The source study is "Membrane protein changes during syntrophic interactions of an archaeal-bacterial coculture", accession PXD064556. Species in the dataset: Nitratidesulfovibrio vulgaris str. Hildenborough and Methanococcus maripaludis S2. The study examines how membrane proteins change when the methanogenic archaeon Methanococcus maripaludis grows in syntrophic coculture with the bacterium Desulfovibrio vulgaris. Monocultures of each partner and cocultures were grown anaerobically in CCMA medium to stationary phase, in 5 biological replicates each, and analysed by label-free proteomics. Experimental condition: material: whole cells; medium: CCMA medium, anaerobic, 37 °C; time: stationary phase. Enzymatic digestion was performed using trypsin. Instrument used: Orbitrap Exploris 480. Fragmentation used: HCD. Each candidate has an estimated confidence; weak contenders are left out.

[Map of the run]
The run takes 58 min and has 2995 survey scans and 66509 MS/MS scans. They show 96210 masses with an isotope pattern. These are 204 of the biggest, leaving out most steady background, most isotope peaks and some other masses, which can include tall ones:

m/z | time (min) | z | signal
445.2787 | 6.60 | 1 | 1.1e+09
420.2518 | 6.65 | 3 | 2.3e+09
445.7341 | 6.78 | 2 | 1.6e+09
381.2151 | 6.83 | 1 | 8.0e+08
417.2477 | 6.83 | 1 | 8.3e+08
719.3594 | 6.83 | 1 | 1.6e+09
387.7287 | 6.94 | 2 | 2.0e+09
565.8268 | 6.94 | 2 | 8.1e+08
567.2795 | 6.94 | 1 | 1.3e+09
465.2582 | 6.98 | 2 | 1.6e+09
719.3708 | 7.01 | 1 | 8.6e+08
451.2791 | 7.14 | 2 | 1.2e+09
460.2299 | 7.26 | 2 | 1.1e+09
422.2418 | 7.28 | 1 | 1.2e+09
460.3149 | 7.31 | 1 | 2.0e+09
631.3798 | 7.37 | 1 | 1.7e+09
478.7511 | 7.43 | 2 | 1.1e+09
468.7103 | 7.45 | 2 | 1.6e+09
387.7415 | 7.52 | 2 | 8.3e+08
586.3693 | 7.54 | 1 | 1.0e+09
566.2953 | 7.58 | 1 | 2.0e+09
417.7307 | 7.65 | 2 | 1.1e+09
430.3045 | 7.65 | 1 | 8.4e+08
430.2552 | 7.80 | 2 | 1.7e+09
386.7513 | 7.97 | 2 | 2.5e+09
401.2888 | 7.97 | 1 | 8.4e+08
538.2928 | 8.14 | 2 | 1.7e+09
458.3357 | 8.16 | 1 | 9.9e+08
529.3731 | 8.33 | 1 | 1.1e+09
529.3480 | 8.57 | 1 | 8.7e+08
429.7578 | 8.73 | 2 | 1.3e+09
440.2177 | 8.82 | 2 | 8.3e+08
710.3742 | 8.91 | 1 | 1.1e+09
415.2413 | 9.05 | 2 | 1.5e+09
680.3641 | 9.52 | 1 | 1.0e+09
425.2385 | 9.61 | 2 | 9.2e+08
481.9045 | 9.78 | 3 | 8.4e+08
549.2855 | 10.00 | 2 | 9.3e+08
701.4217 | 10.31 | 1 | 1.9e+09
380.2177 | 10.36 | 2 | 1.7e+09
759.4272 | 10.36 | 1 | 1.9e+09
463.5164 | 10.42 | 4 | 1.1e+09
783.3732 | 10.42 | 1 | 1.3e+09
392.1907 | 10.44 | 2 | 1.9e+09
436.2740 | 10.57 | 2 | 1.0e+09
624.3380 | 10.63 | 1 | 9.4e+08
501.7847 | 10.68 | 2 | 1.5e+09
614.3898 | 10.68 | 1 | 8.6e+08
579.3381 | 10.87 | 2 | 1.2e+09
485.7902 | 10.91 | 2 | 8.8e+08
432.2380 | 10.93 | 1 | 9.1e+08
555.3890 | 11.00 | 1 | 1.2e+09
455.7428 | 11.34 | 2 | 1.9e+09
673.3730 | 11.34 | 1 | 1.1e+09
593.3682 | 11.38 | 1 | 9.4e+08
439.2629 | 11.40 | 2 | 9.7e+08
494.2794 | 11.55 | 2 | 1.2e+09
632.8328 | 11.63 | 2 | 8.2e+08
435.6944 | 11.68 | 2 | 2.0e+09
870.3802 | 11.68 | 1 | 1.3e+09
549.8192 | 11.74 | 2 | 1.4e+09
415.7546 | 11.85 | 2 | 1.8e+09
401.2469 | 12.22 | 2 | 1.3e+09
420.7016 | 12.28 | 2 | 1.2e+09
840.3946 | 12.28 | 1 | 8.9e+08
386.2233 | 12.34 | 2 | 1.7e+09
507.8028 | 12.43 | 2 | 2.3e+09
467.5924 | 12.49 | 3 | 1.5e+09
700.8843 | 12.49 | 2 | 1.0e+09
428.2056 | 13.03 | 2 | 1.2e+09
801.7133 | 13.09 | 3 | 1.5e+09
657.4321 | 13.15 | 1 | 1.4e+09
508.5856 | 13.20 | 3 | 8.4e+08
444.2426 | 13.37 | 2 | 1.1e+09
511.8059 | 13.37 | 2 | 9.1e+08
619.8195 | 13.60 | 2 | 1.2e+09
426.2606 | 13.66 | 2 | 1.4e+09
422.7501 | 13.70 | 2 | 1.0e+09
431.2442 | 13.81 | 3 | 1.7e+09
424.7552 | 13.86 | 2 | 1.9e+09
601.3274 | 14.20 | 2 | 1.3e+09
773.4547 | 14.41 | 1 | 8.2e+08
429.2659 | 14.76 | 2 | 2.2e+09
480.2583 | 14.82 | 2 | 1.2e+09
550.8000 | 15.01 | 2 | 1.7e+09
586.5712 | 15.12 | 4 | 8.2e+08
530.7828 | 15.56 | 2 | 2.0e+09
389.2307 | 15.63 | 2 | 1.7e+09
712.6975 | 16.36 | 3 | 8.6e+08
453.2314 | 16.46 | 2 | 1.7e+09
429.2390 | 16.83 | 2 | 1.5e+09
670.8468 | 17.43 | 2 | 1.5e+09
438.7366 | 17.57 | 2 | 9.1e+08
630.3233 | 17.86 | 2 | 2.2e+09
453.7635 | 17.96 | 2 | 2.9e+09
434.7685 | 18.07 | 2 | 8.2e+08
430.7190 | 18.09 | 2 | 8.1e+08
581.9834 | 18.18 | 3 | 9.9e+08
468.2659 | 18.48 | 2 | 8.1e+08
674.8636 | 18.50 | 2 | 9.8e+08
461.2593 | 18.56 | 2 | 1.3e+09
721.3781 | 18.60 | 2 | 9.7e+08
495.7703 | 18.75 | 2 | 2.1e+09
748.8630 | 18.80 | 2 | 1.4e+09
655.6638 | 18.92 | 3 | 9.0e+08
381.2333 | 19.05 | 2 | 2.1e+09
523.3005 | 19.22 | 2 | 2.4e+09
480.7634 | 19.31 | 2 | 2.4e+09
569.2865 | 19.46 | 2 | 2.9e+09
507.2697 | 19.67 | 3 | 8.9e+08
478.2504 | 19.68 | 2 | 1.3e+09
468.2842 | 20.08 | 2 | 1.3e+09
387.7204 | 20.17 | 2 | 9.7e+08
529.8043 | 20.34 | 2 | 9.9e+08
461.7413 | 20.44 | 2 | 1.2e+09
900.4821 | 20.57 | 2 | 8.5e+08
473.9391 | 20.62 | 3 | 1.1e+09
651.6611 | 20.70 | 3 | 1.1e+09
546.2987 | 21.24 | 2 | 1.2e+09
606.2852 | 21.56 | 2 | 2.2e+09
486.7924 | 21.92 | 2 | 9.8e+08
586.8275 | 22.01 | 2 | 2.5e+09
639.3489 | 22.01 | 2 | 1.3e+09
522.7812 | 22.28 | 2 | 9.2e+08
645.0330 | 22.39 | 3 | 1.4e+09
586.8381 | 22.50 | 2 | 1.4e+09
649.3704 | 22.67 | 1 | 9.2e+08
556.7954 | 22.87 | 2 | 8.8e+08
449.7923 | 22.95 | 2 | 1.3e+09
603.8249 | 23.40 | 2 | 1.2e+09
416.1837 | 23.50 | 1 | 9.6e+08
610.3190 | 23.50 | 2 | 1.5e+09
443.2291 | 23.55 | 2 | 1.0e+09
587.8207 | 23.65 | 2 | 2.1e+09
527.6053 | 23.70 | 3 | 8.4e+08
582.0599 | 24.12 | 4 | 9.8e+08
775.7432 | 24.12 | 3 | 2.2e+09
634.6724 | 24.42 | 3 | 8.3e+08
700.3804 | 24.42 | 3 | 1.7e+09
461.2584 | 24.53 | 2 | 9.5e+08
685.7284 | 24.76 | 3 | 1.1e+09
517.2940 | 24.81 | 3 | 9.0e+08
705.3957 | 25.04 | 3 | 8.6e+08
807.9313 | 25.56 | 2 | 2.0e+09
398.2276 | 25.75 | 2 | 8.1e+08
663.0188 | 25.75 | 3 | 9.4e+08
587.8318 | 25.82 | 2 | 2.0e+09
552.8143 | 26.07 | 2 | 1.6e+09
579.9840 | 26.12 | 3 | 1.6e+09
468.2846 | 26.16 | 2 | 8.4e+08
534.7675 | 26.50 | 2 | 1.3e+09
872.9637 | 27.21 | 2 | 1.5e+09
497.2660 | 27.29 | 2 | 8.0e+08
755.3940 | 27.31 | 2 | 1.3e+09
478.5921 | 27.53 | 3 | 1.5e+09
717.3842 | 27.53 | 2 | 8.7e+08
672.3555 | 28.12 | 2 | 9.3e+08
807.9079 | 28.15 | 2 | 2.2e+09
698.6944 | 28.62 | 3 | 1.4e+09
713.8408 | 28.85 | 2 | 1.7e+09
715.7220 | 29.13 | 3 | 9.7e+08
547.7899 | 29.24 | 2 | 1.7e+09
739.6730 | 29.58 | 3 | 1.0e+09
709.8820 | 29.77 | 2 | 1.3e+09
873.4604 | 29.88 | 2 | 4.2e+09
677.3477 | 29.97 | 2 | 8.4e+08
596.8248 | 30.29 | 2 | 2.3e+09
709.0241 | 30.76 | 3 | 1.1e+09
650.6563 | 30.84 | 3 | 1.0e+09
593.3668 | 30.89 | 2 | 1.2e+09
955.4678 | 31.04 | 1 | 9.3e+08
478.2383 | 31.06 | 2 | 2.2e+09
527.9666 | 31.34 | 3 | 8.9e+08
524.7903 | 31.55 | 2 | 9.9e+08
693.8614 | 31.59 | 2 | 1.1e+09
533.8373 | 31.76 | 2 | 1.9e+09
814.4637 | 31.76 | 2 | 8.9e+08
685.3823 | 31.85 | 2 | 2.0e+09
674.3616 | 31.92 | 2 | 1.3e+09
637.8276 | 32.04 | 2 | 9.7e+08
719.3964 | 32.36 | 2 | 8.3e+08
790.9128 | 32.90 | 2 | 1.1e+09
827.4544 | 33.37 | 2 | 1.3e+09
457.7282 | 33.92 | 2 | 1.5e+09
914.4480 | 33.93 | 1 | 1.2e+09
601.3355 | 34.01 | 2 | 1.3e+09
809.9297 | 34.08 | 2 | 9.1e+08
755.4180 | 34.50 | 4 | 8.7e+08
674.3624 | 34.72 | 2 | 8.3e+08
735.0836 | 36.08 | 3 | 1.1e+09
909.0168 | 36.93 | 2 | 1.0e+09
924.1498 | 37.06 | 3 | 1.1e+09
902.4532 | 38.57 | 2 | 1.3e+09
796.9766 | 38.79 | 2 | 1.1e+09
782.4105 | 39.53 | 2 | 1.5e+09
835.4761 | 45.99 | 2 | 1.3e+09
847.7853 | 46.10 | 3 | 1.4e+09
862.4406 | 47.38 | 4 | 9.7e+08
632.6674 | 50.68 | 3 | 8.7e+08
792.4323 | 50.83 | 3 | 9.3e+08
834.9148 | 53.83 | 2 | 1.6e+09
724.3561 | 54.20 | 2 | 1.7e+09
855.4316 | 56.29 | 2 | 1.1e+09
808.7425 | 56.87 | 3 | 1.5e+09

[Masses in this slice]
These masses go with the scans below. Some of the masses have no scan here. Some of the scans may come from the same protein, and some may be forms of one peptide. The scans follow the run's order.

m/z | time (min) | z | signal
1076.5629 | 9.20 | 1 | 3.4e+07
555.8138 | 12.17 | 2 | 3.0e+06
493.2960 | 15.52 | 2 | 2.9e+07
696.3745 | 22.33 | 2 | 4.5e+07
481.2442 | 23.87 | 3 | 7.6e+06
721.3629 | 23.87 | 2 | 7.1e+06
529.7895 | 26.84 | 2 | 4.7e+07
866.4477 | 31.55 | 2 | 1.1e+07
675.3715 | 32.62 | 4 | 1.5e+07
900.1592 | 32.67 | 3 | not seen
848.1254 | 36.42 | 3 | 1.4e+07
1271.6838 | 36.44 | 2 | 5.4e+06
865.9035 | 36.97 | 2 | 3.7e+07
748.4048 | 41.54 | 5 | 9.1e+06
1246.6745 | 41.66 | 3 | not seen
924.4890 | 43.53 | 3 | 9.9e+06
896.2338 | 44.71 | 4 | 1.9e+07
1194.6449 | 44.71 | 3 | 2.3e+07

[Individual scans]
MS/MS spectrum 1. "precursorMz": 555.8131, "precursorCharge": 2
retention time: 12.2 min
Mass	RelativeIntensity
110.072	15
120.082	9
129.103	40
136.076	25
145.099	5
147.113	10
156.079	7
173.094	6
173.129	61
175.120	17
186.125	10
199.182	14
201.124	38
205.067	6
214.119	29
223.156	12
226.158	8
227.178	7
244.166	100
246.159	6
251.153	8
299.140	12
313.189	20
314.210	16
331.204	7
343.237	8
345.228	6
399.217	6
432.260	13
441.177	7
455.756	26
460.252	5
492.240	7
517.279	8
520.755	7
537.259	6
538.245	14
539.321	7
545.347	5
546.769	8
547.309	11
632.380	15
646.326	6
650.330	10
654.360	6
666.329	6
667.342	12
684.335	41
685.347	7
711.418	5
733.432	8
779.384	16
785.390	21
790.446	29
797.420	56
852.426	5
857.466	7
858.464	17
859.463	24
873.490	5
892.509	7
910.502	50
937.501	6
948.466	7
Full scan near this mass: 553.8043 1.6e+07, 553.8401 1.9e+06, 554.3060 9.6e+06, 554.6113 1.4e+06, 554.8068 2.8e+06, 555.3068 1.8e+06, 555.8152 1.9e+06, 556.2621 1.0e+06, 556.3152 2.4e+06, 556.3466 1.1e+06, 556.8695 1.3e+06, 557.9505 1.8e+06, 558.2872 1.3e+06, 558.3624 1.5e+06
Call: SIIIESHSPK
Confidence: firm
Protein: Thymidylate synthase (thyA, Q6LYK5, Methanococcus maripaludis)
Annotation:
ion	m/z
immonium H	110.072
y1-H2O	129.103
y1	147.113
a2	173.129
int II-CO	199.182
b2	201.124
y2-H2O	226.158
int II	227.178
y2	244.166
y3-H2O	313.189
b3	314.210
y3	331.204
y7^2	399.217
int ESHS	441.177
y8^2	455.756
y6-H2O	666.329
y6	684.335
y7	797.420
y8	910.502

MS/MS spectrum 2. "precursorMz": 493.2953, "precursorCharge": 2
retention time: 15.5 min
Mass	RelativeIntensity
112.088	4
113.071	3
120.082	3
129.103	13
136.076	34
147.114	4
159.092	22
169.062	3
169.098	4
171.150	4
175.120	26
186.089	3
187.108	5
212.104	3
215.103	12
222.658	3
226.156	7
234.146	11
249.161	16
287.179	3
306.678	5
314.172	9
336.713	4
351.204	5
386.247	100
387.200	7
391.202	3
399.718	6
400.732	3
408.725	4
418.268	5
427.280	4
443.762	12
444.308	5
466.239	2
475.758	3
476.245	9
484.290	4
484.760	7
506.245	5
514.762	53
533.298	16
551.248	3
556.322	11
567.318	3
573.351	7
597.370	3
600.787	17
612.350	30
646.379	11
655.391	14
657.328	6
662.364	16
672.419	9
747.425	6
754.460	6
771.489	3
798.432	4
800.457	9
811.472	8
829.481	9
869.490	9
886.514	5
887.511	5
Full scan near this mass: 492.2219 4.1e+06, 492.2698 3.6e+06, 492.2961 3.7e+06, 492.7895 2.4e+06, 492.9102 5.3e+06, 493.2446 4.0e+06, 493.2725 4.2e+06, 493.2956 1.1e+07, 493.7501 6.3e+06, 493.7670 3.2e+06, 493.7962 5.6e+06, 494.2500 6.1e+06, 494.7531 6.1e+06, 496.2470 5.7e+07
Call: VDVVELRR
Confidence: firm
Protein: Phosphate import ATP-binding protein PstB (pstB, Q72D46, Nitratidesulfovibrio vulgaris)
Annotation:
ion	m/z
immonium R-NH3	112.088
y1	175.120
a2	187.108
b2	215.103
y4^2	287.179
b3	314.172
y5^2	336.713
y6^2	386.247
y3-NH3	427.280
y7^2	443.762
y3	444.308
prec-H2O^2	484.290
y4-NH3	556.322
y4	573.351
y5-NH3	655.391
y5	672.419
y6-NH3	754.460
y6	771.489
b7	811.472
y7-NH3	869.490
y7	886.514
y7 isotope	887.511

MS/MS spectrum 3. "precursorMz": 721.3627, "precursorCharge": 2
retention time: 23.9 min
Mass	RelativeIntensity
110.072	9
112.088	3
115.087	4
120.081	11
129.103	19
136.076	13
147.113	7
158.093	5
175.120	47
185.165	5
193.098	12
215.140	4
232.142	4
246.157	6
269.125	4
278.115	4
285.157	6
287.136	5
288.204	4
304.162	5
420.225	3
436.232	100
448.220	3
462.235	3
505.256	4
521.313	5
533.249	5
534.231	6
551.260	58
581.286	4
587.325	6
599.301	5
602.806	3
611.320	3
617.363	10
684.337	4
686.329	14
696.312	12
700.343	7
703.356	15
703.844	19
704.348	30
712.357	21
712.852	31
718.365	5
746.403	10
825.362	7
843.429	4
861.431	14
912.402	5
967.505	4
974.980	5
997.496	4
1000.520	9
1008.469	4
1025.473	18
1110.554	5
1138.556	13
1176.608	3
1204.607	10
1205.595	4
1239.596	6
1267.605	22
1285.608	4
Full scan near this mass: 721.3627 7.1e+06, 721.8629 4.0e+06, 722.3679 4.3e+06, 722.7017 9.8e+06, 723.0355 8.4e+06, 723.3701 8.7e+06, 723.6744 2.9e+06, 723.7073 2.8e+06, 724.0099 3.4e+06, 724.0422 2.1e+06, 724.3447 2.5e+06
Call: GYGFRDESLIER
Confidence: firm
Protein: Peptidyl-prolyl cis-trans isomerase (MMP1190, Q6LY03, Methanococcus maripaludis)
Annotation:
ion	m/z
immonium R-NH3	112.088
immonium F	120.081
immonium Y	136.076
y1-NH3	158.093
y1	175.120
a2	193.098
b3	278.115
y2-NH3	287.136
y2	304.162
b5	581.286
y10-NH3^2	602.806
y10^2	611.320
y5	617.363
y11-NH3^2	684.337
b6	696.312
prec-H2O^2	712.357
prec-NH3^2	712.852
y6	746.403
b7	825.362
y7-H2O	843.429
y7	861.431
b8	912.402
y8-NH3	1000.520
b9	1025.473
b10	1138.556
y10-NH3	1204.607
b11	1267.605

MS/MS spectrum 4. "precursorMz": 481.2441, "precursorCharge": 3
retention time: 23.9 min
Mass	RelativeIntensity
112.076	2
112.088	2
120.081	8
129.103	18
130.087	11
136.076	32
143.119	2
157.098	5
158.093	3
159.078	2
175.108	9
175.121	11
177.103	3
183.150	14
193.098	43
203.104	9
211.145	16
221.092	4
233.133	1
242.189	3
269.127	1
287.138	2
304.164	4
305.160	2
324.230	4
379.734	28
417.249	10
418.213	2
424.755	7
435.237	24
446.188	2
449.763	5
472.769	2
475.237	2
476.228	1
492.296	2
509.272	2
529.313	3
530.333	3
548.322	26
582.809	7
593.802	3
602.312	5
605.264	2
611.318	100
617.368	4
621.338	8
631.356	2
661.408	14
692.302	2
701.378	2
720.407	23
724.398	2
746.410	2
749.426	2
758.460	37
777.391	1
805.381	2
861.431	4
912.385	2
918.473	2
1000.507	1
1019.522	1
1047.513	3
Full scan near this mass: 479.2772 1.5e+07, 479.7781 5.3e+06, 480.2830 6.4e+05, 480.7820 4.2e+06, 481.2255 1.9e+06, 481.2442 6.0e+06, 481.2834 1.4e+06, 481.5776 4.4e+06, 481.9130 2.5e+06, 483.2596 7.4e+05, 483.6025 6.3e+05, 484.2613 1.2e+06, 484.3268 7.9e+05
Same neutral mass as scan 3, at another charge and at about the same time. Shared peaks include that scan's b8, y1, y2, y5, y6, y7 and y10^2.
Call: GYGFRDESLIER
Confidence: firm
Protein: Peptidyl-prolyl cis-trans isomerase (MMP1190, Q6LY03, Methanococcus maripaludis)
Annotation:
ion	m/z
immonium R-NH3	112.088
immonium F	120.081
immonium Y	136.076
y1-NH3	158.093
y1	175.121
a2	193.098
b2	221.092
y2-NH3	287.138
y2	304.164
y3	417.249
prec-H2O^3	475.237
int GFRD	476.228
y8^2	509.272
y4	530.333
y9^2	582.809
y10-H2O^2	602.312
y10^2	611.318
y5	617.368
y6	746.410
y7	861.431
b8	912.385
y8-NH3	1000.507
Likely co-fragmented peptide: TTPLLPYR, charge 2, m/z 480.78; its peaks: b2 203.104, y3 435.237, y4 548.322, y5 661.408, y6 758.460

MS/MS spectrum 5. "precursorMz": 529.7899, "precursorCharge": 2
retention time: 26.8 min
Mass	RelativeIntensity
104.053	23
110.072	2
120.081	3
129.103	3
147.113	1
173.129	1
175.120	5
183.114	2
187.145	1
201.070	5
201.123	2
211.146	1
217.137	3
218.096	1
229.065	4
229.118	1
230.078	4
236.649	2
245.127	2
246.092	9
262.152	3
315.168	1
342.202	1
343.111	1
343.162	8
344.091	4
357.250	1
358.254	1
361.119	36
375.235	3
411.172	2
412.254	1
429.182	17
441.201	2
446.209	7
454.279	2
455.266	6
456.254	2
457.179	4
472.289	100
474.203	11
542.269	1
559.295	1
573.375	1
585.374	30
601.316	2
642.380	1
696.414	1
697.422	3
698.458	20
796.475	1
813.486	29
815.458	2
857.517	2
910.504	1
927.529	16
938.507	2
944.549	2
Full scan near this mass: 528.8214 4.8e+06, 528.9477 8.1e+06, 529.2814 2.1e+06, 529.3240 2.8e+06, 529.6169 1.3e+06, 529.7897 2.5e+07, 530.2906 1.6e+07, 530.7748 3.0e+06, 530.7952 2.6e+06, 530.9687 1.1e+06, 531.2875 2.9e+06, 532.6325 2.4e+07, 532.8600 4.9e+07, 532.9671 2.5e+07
Call: MNDLIPISR
Confidence: firm
Protein: Phosphate import ATP-binding protein PstB (pstB, Q72D46, Nitratidesulfovibrio vulgaris)
Annotation:
ion	m/z
immonium M	104.053
int IS-CO	173.129
y1	175.120
int IS-H2O	183.114
int IS	201.123
int IP	211.146
a2	218.096
b2-NH3	229.065
int DL	229.118
int ND	230.078
y4^2	236.649
y2-NH3	245.127
b2	246.092
y2	262.152
int DLI	342.202
b3-H2O	343.111
int NDL	343.162
b3-NH3	344.091
b3	361.119
y3	375.235
a4	446.209
y4-H2O	454.279
y4-NH3	455.266
b4-NH3	457.179
y4	472.289
b4	474.203
y5	585.374
y6	698.458
y7	813.486
y8-NH3	910.504
y8	927.529

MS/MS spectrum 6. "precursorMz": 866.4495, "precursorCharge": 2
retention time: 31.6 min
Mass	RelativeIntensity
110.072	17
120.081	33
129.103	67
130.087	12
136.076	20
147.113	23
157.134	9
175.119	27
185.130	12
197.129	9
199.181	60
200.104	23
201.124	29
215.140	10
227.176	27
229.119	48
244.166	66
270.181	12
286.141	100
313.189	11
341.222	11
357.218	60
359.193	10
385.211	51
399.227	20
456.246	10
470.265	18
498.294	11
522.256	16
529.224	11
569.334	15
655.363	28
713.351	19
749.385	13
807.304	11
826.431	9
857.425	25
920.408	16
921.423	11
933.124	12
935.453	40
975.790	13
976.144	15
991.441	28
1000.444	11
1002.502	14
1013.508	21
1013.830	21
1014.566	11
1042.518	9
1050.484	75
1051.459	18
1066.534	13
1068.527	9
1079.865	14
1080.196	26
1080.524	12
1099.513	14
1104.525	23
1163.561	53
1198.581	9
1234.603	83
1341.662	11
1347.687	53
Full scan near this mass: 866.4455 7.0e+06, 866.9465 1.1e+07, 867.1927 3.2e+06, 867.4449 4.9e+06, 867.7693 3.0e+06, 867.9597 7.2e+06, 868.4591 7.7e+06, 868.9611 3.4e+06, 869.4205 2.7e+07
Call: VEGVIALDGENIYDPK
Confidence: firm
Protein: Phosphate import ATP-binding protein PstB (pstB, Q72D46, Nitratidesulfovibrio vulgaris)
Annotation:
ion	m/z
y1-H2O	129.103
y1-NH3	130.087
immonium Y	136.076
y1	147.113
int IA-CO	157.134
int IA	185.130
a2	201.124
b2	229.119
y2	244.166
int GVI	270.181
b3	286.141
int GVIA	341.222
y3	359.193
b4	385.211
int EGVI	399.227
b5	498.294
y4	522.256
b6	569.334
y6	749.385
y8	935.453
y9	1050.484
b11-NH3	1080.524
y10	1163.561
y11	1234.603
y12	1347.687

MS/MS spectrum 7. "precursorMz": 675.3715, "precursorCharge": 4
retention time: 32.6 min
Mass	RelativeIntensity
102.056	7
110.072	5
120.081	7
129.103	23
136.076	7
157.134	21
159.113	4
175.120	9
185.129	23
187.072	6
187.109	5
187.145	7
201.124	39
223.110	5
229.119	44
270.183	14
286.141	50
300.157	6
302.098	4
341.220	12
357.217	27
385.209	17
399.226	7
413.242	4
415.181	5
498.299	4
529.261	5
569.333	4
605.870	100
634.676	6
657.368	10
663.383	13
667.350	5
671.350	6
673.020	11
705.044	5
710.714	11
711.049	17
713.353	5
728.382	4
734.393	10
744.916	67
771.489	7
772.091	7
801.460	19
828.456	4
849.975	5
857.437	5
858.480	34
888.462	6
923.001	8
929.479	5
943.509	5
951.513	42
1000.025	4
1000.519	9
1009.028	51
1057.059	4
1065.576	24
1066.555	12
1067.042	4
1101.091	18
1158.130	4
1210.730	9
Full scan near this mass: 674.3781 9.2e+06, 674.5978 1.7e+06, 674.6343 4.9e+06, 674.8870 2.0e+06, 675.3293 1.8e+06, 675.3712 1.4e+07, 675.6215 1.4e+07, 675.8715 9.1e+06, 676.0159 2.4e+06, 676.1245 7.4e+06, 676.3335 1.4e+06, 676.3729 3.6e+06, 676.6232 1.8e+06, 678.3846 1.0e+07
Against scan 6, this peptide measures about 966.57 Da heavier. Recurring here: scan 6's b2, b3, b4, b5 and b6. Moved by the same mass: scan 6's y2 to 1210.730 (y10 here).
Call: VEGVIALDGENIYDPKVDVVELRR
Confidence: firm
Protein: Phosphate import ATP-binding protein PstB (pstB, Q72D46, Nitratidesulfovibrio vulgaris)
Annotation:
ion	m/z
immonium E	102.056
immonium Y	136.076
int IA-CO	157.134
y1	175.120
int IA	185.129
int EG	187.072
a2	201.124
b2	229.119
int GVI	270.183
b3	286.141
int ALD	300.157
int DGE	302.098
int GVIA	341.220
a4	357.217
b4	385.209
int EGVI	399.226
int IALD	413.242
int LDGE	415.181
b5	498.299
b6	569.333
y10^2	605.870
y16^3	634.676
y11^2	663.383
y17^3	673.020
y18^3	710.714
y18^3 isotope	711.049
y19^3	734.393
y12^2	744.916
y6	771.489
y20^3	772.091
y13^2	801.460
y14-NH3^2	849.975
b16^2	857.437
y14^2	858.480
y15^2	923.001
y16^2	951.513
y17-H2O^2	1000.025
y17-NH3^2	1000.519
y17^2	1009.028
y18-NH3^2	1057.059
y18^2	1065.576
y19^2	1101.091
y10	1210.730

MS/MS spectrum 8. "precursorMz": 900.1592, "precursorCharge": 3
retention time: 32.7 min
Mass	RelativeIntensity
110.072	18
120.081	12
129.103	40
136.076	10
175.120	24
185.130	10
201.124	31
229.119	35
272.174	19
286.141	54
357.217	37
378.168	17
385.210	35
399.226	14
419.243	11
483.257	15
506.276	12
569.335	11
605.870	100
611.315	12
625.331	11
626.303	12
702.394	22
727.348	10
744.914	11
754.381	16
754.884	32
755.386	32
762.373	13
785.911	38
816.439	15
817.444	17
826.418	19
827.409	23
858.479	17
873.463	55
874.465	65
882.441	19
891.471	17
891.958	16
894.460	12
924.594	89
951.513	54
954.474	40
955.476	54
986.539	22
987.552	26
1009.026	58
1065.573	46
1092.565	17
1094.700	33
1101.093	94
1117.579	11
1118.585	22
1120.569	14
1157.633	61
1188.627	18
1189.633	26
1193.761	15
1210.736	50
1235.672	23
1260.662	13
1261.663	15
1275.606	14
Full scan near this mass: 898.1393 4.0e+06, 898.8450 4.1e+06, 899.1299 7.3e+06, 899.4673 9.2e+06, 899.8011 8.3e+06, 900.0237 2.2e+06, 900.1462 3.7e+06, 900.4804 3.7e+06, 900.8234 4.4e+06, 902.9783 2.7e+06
Same neutral mass as scan 7, at another charge and at about the same time. Shared peaks include that scan's y10, y10^2, y12^2, y14^2, y16^2, y17^2, y18^2 and y19^2.
Call: VEGVIALDGENIYDPKVDVVELRR
Confidence: good
Protein: Phosphate import ATP-binding protein PstB (pstB, Q72D46, Nitratidesulfovibrio vulgaris)
Annotation:
ion	m/z
immonium Y	136.076
y1	175.120
int IA	185.130
a2	201.124
b2	229.119
b3	286.141
a4	357.217
b4	385.210
int EGVI	399.226
b6	569.335
y10^2	605.870
y12^2	744.914
y14^2	858.479
y16^2	951.513
b18-H2O^2	955.476
y17^2	1009.026
y18^2	1065.573
y19-NH3^2	1092.565
y19^2	1101.093
y20^2	1157.633
y10	1210.736
y22^2	1235.672
Likely co-fragmented peptide: HYEPVTVQPSVAQAAMIGNPVSFPR, charge 3, m/z 899.13; its peaks: y2 272.174, y3 419.243, y4 506.276, y6 702.394, b6 727.348, y7 816.439, b7 826.418, y8 873.463, b8 954.474, y11 1188.627

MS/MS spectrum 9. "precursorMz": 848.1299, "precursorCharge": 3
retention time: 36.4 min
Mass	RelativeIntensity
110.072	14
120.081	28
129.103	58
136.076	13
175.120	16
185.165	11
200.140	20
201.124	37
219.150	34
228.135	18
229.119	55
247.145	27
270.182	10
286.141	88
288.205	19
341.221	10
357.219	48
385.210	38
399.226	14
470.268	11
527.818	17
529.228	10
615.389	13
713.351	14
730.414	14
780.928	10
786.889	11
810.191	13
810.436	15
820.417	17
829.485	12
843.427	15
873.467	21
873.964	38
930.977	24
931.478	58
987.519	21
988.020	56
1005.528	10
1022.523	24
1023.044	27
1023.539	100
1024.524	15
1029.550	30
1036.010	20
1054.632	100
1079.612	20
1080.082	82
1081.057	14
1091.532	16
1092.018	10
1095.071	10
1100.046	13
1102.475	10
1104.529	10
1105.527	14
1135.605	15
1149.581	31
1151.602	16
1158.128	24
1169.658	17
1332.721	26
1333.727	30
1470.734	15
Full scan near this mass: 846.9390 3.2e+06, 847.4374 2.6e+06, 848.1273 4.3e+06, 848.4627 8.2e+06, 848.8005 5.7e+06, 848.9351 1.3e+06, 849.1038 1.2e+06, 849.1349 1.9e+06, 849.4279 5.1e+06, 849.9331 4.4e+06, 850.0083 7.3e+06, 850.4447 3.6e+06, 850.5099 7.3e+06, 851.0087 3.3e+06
Relative to scan 8, the neutral mass is about 156.09 Da lighter. Shared peaks include that scan's b2, b3, b4 and y1. Moved by the same mass, divided by the ion's charge: that scan's y10 to 1054.632 (y9 here), y10^2 to 527.818 (y9^2 here), y16^2 to 873.467 (y15^2 here), y17^2 to 930.977 (y16^2 here), y18^2 to 987.519 (y17^2 here).
Call: VEGVIALDGENIYDPKVDVVELR
Confidence: good
Protein: Phosphate import ATP-binding protein PstB (pstB, Q72D46, Nitratidesulfovibrio vulgaris)
Annotation:
ion	m/z
immonium Y	136.076
y1	175.120
a2	201.124
b2	229.119
int GVI	270.182
b3	286.141
y2	288.205
int GVIA	341.221
b4	385.210
int EGVI	399.226
y9^2	527.818
y5	615.389
y6	730.414
y7	829.485
y15^2	873.467
y15^2 isotope	873.964
y16^2	930.977
y17^2	987.519
y18^2	1023.044
y9	1054.632
y10	1169.658
y11	1332.721
y11 isotope	1333.727

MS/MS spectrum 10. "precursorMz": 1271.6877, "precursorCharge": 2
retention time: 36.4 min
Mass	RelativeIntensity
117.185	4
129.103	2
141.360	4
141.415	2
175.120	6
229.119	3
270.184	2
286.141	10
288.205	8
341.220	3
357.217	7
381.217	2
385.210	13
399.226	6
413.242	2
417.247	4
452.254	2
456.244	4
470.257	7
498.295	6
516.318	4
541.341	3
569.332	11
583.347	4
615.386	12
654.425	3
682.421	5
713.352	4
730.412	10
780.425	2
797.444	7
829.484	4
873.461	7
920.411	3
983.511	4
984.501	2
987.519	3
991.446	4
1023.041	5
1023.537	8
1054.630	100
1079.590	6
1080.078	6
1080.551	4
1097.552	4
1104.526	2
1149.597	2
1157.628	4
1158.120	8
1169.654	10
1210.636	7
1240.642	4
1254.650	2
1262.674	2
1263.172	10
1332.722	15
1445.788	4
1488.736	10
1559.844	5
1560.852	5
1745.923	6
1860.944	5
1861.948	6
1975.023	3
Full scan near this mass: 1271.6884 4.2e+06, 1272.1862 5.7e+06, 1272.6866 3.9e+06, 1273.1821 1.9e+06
The same neutral mass as scan 9, at another charge and at about the same time. Recurring here: that scan's y6, y7, y9, y10, y11, y15^2, y17^2 and y18^2.
Call: VEGVIALDGENIYDPKVDVVELR
Confidence: firm
Protein: Phosphate import ATP-binding protein PstB (pstB, Q72D46, Nitratidesulfovibrio vulgaris)
Annotation:
ion	m/z
y1	175.120
b2	229.119
int GVI	270.184
b3	286.141
y2	288.205
int GVIA	341.220
a4	357.217
b4	385.210
int EGVI	399.226
int IALD	413.242
y3	417.247
b5	498.295
y4	516.318
b6	569.332
y5	615.386
a7	654.425
b7	682.421
y6	730.412
y13^2	780.425
b8	797.444
y7	829.484
y15^2	873.461
b10	983.511
y17^2	987.519
y18^2	1023.041
y18^2 isotope	1023.537
y9	1054.630
b11	1097.552
y21^2	1157.628
y21^2 isotope	1158.120
y10	1169.654
b12	1210.636
prec-H2O^2	1262.674
prec-NH3^2	1263.172
y11	1332.722
b14	1488.736
y13	1559.844
y13 isotope	1560.852
y15	1745.923
y16	1860.944
y16 isotope	1861.948

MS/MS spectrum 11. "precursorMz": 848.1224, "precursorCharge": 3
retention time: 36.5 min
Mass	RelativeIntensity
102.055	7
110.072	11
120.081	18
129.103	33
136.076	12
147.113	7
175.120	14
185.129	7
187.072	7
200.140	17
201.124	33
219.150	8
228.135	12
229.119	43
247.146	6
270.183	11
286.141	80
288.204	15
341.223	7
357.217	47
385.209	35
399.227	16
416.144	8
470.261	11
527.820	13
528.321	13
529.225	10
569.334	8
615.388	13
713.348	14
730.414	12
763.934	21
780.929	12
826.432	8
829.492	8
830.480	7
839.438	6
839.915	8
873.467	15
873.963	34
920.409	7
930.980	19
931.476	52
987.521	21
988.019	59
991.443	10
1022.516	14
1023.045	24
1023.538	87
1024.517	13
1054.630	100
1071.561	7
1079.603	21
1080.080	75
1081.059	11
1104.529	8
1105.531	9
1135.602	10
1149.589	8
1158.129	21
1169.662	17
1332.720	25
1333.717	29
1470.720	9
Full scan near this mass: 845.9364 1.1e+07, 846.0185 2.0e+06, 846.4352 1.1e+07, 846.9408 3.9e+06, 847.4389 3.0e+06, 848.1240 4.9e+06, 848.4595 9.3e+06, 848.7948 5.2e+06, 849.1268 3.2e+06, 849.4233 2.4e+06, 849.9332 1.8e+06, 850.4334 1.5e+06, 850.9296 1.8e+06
The same neutral mass as scan 10, at another charge and at about the same time. Shared peaks include scan 10's y6, y7, y9, y10, y11, y15^2, y17^2 and y18^2.
Call: VEGVIALDGENIYDPKVDVVELR
Confidence: firm
Protein: Phosphate import ATP-binding protein PstB (pstB, Q72D46, Nitratidesulfovibrio vulgaris)
Annotation:
ion	m/z
immonium E	102.055
immonium Y	136.076
y1	175.120
a2	201.124
b2	229.119
int GVI	270.183
b3	286.141
y2	288.204
int GVIA	341.223
a4	357.217
b4	385.209
int EGVI	399.227
int DGEN	416.144
y9^2	527.820
y9^2 isotope	528.321
b6	569.334
y5	615.388
y6	730.414
y7	829.492
y15^2	873.467
y16^2	930.980
y17^2	987.521
y18^2	1023.045
y9	1054.630
y10	1169.662
y11	1332.720
y11 isotope	1333.717
b14-H2O	1470.720

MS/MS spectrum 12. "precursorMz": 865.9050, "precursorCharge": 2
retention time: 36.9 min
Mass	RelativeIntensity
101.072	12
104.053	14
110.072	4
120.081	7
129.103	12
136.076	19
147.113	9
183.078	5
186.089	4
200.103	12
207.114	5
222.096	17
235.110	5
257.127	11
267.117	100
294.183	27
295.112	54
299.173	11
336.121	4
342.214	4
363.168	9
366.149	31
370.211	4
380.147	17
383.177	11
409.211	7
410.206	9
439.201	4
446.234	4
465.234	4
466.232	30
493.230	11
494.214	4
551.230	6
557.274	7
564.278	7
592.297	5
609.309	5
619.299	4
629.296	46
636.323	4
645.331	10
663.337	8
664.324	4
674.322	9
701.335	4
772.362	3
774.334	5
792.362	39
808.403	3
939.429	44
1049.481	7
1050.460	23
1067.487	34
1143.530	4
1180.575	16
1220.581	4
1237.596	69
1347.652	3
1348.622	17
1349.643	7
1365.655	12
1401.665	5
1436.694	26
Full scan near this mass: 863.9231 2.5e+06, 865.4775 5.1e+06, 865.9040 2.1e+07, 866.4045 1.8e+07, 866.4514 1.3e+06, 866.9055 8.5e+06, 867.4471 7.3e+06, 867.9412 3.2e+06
Call: MYAQGLQFYYGDFK
Confidence: firm
Protein: Phosphate import ATP-binding protein PstB (pstB, Q72D46, Nitratidesulfovibrio vulgaris)
Annotation:
ion	m/z
immonium Q	101.072
immonium M	104.053
immonium F	120.081
y1-H2O	129.103
immonium Y	136.076
y1	147.113
int QG	186.089
int AQ	200.103
int YA-CO	207.114
int YA	235.110
int AQG	257.127
a2	267.117
y2	294.183
b2	295.112
int QGL	299.173
int YGD	336.121
int YAQ	363.168
b3	366.149
int AQGL	370.211
y3	409.211
int QFY	439.201
y4	466.232
b4	494.214
b5	551.230
y10^2	619.299
y5	629.296
a6	636.323
b6	664.324
y11-H2O^2	674.322
y8-H2O	1049.481
y8-NH3	1050.460
y8	1067.487
y9	1180.575
y10-NH3	1220.581
y10	1237.596
y11-H2O	1347.652
y11-NH3	1348.622
y11	1365.655
y12	1436.694

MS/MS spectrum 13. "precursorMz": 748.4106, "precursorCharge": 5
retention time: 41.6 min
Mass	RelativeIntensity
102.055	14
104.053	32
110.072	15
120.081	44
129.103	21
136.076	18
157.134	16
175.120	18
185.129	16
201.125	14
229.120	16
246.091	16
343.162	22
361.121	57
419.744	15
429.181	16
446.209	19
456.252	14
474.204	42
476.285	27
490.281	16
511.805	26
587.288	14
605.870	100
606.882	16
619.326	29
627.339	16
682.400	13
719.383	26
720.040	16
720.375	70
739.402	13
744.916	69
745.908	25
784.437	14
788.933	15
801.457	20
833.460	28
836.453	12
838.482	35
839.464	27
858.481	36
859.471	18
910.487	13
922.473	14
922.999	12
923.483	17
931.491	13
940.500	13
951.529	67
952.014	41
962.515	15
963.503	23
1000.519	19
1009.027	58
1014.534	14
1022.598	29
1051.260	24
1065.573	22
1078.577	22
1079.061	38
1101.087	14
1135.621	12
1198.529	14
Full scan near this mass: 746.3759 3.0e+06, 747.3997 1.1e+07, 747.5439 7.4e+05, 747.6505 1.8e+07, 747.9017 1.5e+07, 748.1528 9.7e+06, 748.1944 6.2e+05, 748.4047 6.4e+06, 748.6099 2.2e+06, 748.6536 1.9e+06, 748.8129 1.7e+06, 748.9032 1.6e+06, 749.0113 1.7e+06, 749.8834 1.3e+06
Against scan 7, the neutral mass is about 1039.56 Da heavier. Shared peaks include scan 7's y10^2, y12^2, y13^2, y14^2, y15^2, y17^2, y18^2 and y19^2.
Call: MNDLIPISRVEGVIALDGENIYDPKVDVVELRR
Confidence: good
Protein: Phosphate import ATP-binding protein PstB (pstB, Q72D46, Nitratidesulfovibrio vulgaris)
Annotation:
ion	m/z
immonium E	102.055
immonium M	104.053
immonium Y	136.076
y1	175.120
b2	246.091
int NDL	343.162
b3	361.121
a4	446.209
b4	474.204
b5	587.288
y10^2	605.870
y12^2	744.916
y13^2	801.457
y14^2	858.481
b17-NH3^2	910.487
y15^2	922.999
y17-NH3^2	1000.519
y17^2	1009.027
y18^2	1065.573
y19^2	1101.087

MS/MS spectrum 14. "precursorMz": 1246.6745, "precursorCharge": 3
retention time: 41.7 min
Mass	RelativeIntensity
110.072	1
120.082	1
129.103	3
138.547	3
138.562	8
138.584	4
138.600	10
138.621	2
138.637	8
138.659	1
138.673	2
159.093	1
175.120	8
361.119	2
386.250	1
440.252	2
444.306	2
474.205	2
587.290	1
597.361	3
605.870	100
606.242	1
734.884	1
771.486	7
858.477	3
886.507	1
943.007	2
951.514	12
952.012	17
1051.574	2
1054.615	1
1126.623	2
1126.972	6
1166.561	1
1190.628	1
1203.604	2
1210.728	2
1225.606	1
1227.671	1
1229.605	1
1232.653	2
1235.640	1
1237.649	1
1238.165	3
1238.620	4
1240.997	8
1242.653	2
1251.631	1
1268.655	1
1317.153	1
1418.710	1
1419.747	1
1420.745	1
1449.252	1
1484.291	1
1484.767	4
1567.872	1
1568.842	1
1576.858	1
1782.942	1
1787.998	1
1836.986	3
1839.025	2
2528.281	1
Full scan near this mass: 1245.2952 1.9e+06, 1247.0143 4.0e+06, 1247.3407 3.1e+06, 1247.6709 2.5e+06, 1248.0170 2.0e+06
Same neutral mass as scan 13, in a different charge state and at about the same time. The peaks in common include that scan's b3, b4, b5, y1, y10^2 and y14^2.
Call: MNDLIPISRVEGVIALDGENIYDPKVDVVELRR
Confidence: good
Protein: Phosphate import ATP-binding protein PstB (pstB, Q72D46, Nitratidesulfovibrio vulgaris)
Annotation:
ion	m/z
y1	175.120
b3	361.119
y6^2	386.250
int DPKV	440.252
y3	444.306
b4	474.205
b5	587.290
y10-NH3^2	597.361
y10^2	605.870
y6	771.486
y14^2	858.477
y7	886.507
y16-NH3^2	943.007
y16^2	951.514
y16^2 isotope	952.012
y10	1210.728
prec-NH3^3	1240.997
b11-NH3	1251.631
b11	1268.655
y28-NH3^2	1567.872
b17	1836.986
b23	2528.281

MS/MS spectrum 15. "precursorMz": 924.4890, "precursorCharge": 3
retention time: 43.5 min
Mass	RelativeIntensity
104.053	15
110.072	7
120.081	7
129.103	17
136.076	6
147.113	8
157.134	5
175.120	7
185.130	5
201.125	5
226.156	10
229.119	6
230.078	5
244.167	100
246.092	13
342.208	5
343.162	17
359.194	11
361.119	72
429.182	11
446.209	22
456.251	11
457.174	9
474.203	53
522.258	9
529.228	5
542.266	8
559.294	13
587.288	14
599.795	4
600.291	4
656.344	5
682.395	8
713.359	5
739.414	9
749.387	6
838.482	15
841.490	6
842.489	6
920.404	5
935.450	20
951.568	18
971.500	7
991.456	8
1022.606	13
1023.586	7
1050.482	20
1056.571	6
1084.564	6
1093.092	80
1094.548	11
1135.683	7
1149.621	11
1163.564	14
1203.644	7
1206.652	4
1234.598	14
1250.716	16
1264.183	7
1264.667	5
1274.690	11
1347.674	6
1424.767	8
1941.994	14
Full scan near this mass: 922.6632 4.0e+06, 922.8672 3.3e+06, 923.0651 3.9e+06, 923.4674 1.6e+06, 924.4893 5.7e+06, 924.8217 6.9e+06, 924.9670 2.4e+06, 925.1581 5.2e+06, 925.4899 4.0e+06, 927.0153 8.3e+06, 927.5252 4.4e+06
Against scan 14, the neutral mass is about 966.56 Da lighter. The peaks in common include scan 14's b3, b4 and b5. Moved by the same mass: scan 14's y10 to 244.167 (y2 here).
Call: MNDLIPISRVEGVIALDGENIYDPK
Confidence: firm
Protein: Phosphate import ATP-binding protein PstB (pstB, Q72D46, Nitratidesulfovibrio vulgaris)
Annotation:
ion	m/z
immonium M	104.053
y1-H2O	129.103
immonium Y	136.076
y1	147.113
int IA-CO	157.134
int IA	185.130
int IS	201.125
y2-H2O	226.156
int DL	229.119
int ND	230.078
y2	244.167
b2	246.092
int NDL	343.162
y3	359.194
b3	361.119
a4	446.209
b4-NH3	457.174
b4	474.203
y4	522.258
a5	559.294
b5	587.288
int PISRVE	682.395
y6	749.387
y8	935.450
y9	1050.482
y20-NH3^2	1084.564
y20^2	1093.092
y21^2	1149.621
y10	1163.564
y11	1234.598
y12	1347.674
b13	1424.767

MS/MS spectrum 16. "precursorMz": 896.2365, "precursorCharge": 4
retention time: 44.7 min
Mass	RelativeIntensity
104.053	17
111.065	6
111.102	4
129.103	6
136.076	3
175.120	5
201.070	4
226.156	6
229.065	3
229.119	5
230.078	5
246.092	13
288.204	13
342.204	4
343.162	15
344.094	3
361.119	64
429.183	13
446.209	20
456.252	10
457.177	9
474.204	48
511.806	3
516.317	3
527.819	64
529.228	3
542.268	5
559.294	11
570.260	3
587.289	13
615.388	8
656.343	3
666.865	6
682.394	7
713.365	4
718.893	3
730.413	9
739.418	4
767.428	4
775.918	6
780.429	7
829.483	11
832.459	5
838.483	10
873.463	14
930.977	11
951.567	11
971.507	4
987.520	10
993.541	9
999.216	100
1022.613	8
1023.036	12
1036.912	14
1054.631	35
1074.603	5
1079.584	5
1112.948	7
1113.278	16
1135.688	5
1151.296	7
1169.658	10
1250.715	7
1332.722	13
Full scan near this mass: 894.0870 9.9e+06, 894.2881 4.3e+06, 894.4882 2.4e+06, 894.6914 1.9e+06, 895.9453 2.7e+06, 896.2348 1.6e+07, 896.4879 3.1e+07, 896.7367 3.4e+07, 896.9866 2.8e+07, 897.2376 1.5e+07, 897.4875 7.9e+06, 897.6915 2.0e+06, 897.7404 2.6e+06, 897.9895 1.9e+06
Against scan 14, this peptide measures about 156.08 Da lighter. The peaks in common include that scan's b3, b4, b5 and y1. Shifted by that mass, divided by the ion's charge: that scan's y6 to 615.388 (y5 here), y7 to 730.413 (y6 here), y10 to 1054.631 (y9 here), y10^2 to 527.819 (y9^2 here), y14^2 to 780.429 (y13^2 here).
Call: MNDLIPISRVEGVIALDGENIYDPKVDVVELR
Confidence: firm
Protein: Phosphate import ATP-binding protein PstB (pstB, Q72D46, Nitratidesulfovibrio vulgaris)
Annotation:
ion	m/z
immonium M	104.053
immonium Y	136.076
y1	175.120
int PK	226.156
b2-NH3	229.065
int DL	229.119
int ND	230.078
b2	246.092
y2	288.204
int DLI	342.204
int NDL	343.162
b3-NH3	344.094
b3	361.119
a4	446.209
b4-NH3	457.177
b4	474.204
y4	516.317
y9^2	527.819
a5	559.294
b5-NH3	570.260
b5	587.289
y5	615.388
y11^2	666.865
int PISRVE	682.394
y6	730.413
y13^2	780.429
y7	829.483
y15^2	873.463
y16^2	930.977
y17^2	987.520
y27^3	999.216
y18^2	1023.036
y28^3	1036.912
y9	1054.631
y29^3	1074.603
y19^2	1079.584
y30^3	1112.948
y30^3 isotope	1113.278
y10	1169.658
y11	1332.722

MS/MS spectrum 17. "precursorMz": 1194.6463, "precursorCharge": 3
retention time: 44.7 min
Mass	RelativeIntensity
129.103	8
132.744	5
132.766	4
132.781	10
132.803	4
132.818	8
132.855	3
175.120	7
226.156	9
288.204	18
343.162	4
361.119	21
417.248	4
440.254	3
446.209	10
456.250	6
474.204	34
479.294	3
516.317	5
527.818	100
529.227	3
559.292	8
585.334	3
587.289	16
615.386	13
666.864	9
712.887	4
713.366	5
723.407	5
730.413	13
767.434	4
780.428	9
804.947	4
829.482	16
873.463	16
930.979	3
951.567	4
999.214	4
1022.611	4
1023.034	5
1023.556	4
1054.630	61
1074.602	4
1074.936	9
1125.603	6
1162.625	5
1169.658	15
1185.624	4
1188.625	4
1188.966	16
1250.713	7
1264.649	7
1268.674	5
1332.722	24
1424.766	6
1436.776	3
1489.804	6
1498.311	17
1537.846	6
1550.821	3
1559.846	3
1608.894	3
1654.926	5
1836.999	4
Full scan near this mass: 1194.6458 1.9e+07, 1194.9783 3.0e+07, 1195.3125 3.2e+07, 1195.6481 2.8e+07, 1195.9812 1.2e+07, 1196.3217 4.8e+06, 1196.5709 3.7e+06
Same neutral mass as scan 16, at another charge and at about the same time. Recurring here: scan 16's y10, y11, y11^2, y13^2, y15^2, y16^2, y18^2 and y29^3.
Call: MNDLIPISRVEGVIALDGENIYDPKVDVVELR
Confidence: firm
Protein: Phosphate import ATP-binding protein PstB (pstB, Q72D46, Nitratidesulfovibrio vulgaris)
Annotation:
ion	m/z
y1	175.120
int PK	226.156
y2	288.204
int NDL	343.162
b3	361.119
y3	417.248
int DPKV	440.254
a4	446.209
int NDLI	456.250
b4	474.204
y8^2	479.294
y4	516.317
y9^2	527.818
a5	559.292
y10^2	585.334
b5	587.289
y5	615.386
y11^2	666.864
b13^2	712.887
y12^2	723.407
y6	730.413
y13^2	780.428
b15^2	804.947
y7	829.482
y15^2	873.463
y16^2	930.979
y18^2	1023.034
y9	1054.630
y29^3	1074.602
y29^3 isotope	1074.936
b21^2	1125.603
y10	1169.658
prec-NH3^3	1188.966
b23^2	1264.649
b11	1268.674
y11	1332.722
b13	1424.766
y27-NH3^2	1489.804
y27^2	1498.311
b14	1537.846
y13	1559.846
b15	1608.894
b17	1836.999

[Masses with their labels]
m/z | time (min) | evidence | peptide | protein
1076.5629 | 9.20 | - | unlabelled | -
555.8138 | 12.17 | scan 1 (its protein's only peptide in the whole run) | SIIIESHSPK | thyA (rests on one peptide)
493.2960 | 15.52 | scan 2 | VDVVELRR | pstB
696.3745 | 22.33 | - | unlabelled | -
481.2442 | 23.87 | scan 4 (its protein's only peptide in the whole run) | GYGFRDESLIER | Peptidyl-prolyl cis-trans isomerase (Q6LY03) (rests on one peptide)
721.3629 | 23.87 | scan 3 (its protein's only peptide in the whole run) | GYGFRDESLIER | Peptidyl-prolyl cis-trans isomerase (Q6LY03) (rests on one peptide)
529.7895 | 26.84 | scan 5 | MNDLIPISR | pstB
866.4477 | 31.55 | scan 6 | VEGVIALDGENIYDPK | pstB
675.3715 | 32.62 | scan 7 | VEGVIALDGENIYDPKVDVVELRR | pstB
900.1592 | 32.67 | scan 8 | VEGVIALDGENIYDPKVDVVELRR | pstB
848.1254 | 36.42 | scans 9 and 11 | VEGVIALDGENIYDPKVDVVELR | pstB
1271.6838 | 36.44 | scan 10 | VEGVIALDGENIYDPKVDVVELR | pstB
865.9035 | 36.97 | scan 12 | MYAQGLQFYYGDFK | pstB
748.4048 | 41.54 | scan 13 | MNDLIPISRVEGVIALDGENIYDPKVDVVELRR | pstB
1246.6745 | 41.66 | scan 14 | MNDLIPISRVEGVIALDGENIYDPKVDVVELRR | pstB
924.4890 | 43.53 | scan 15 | MNDLIPISRVEGVIALDGENIYDPK | pstB
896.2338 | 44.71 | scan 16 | MNDLIPISRVEGVIALDGENIYDPKVDVVELR | pstB
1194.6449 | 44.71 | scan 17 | MNDLIPISRVEGVIALDGENIYDPKVDVVELR | pstB

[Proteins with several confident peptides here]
- Scans 2, 5, 6, 7, 8, 9, 10, 11, 12, 13, 14, 15, 16 and 17: 9 peptides of Phosphate import ATP-binding protein PstB (pstB, Q72D46, Nitratidesulfovibrio vulgaris). These scans cover residues 9-22 and 57-89 of its 255 residues.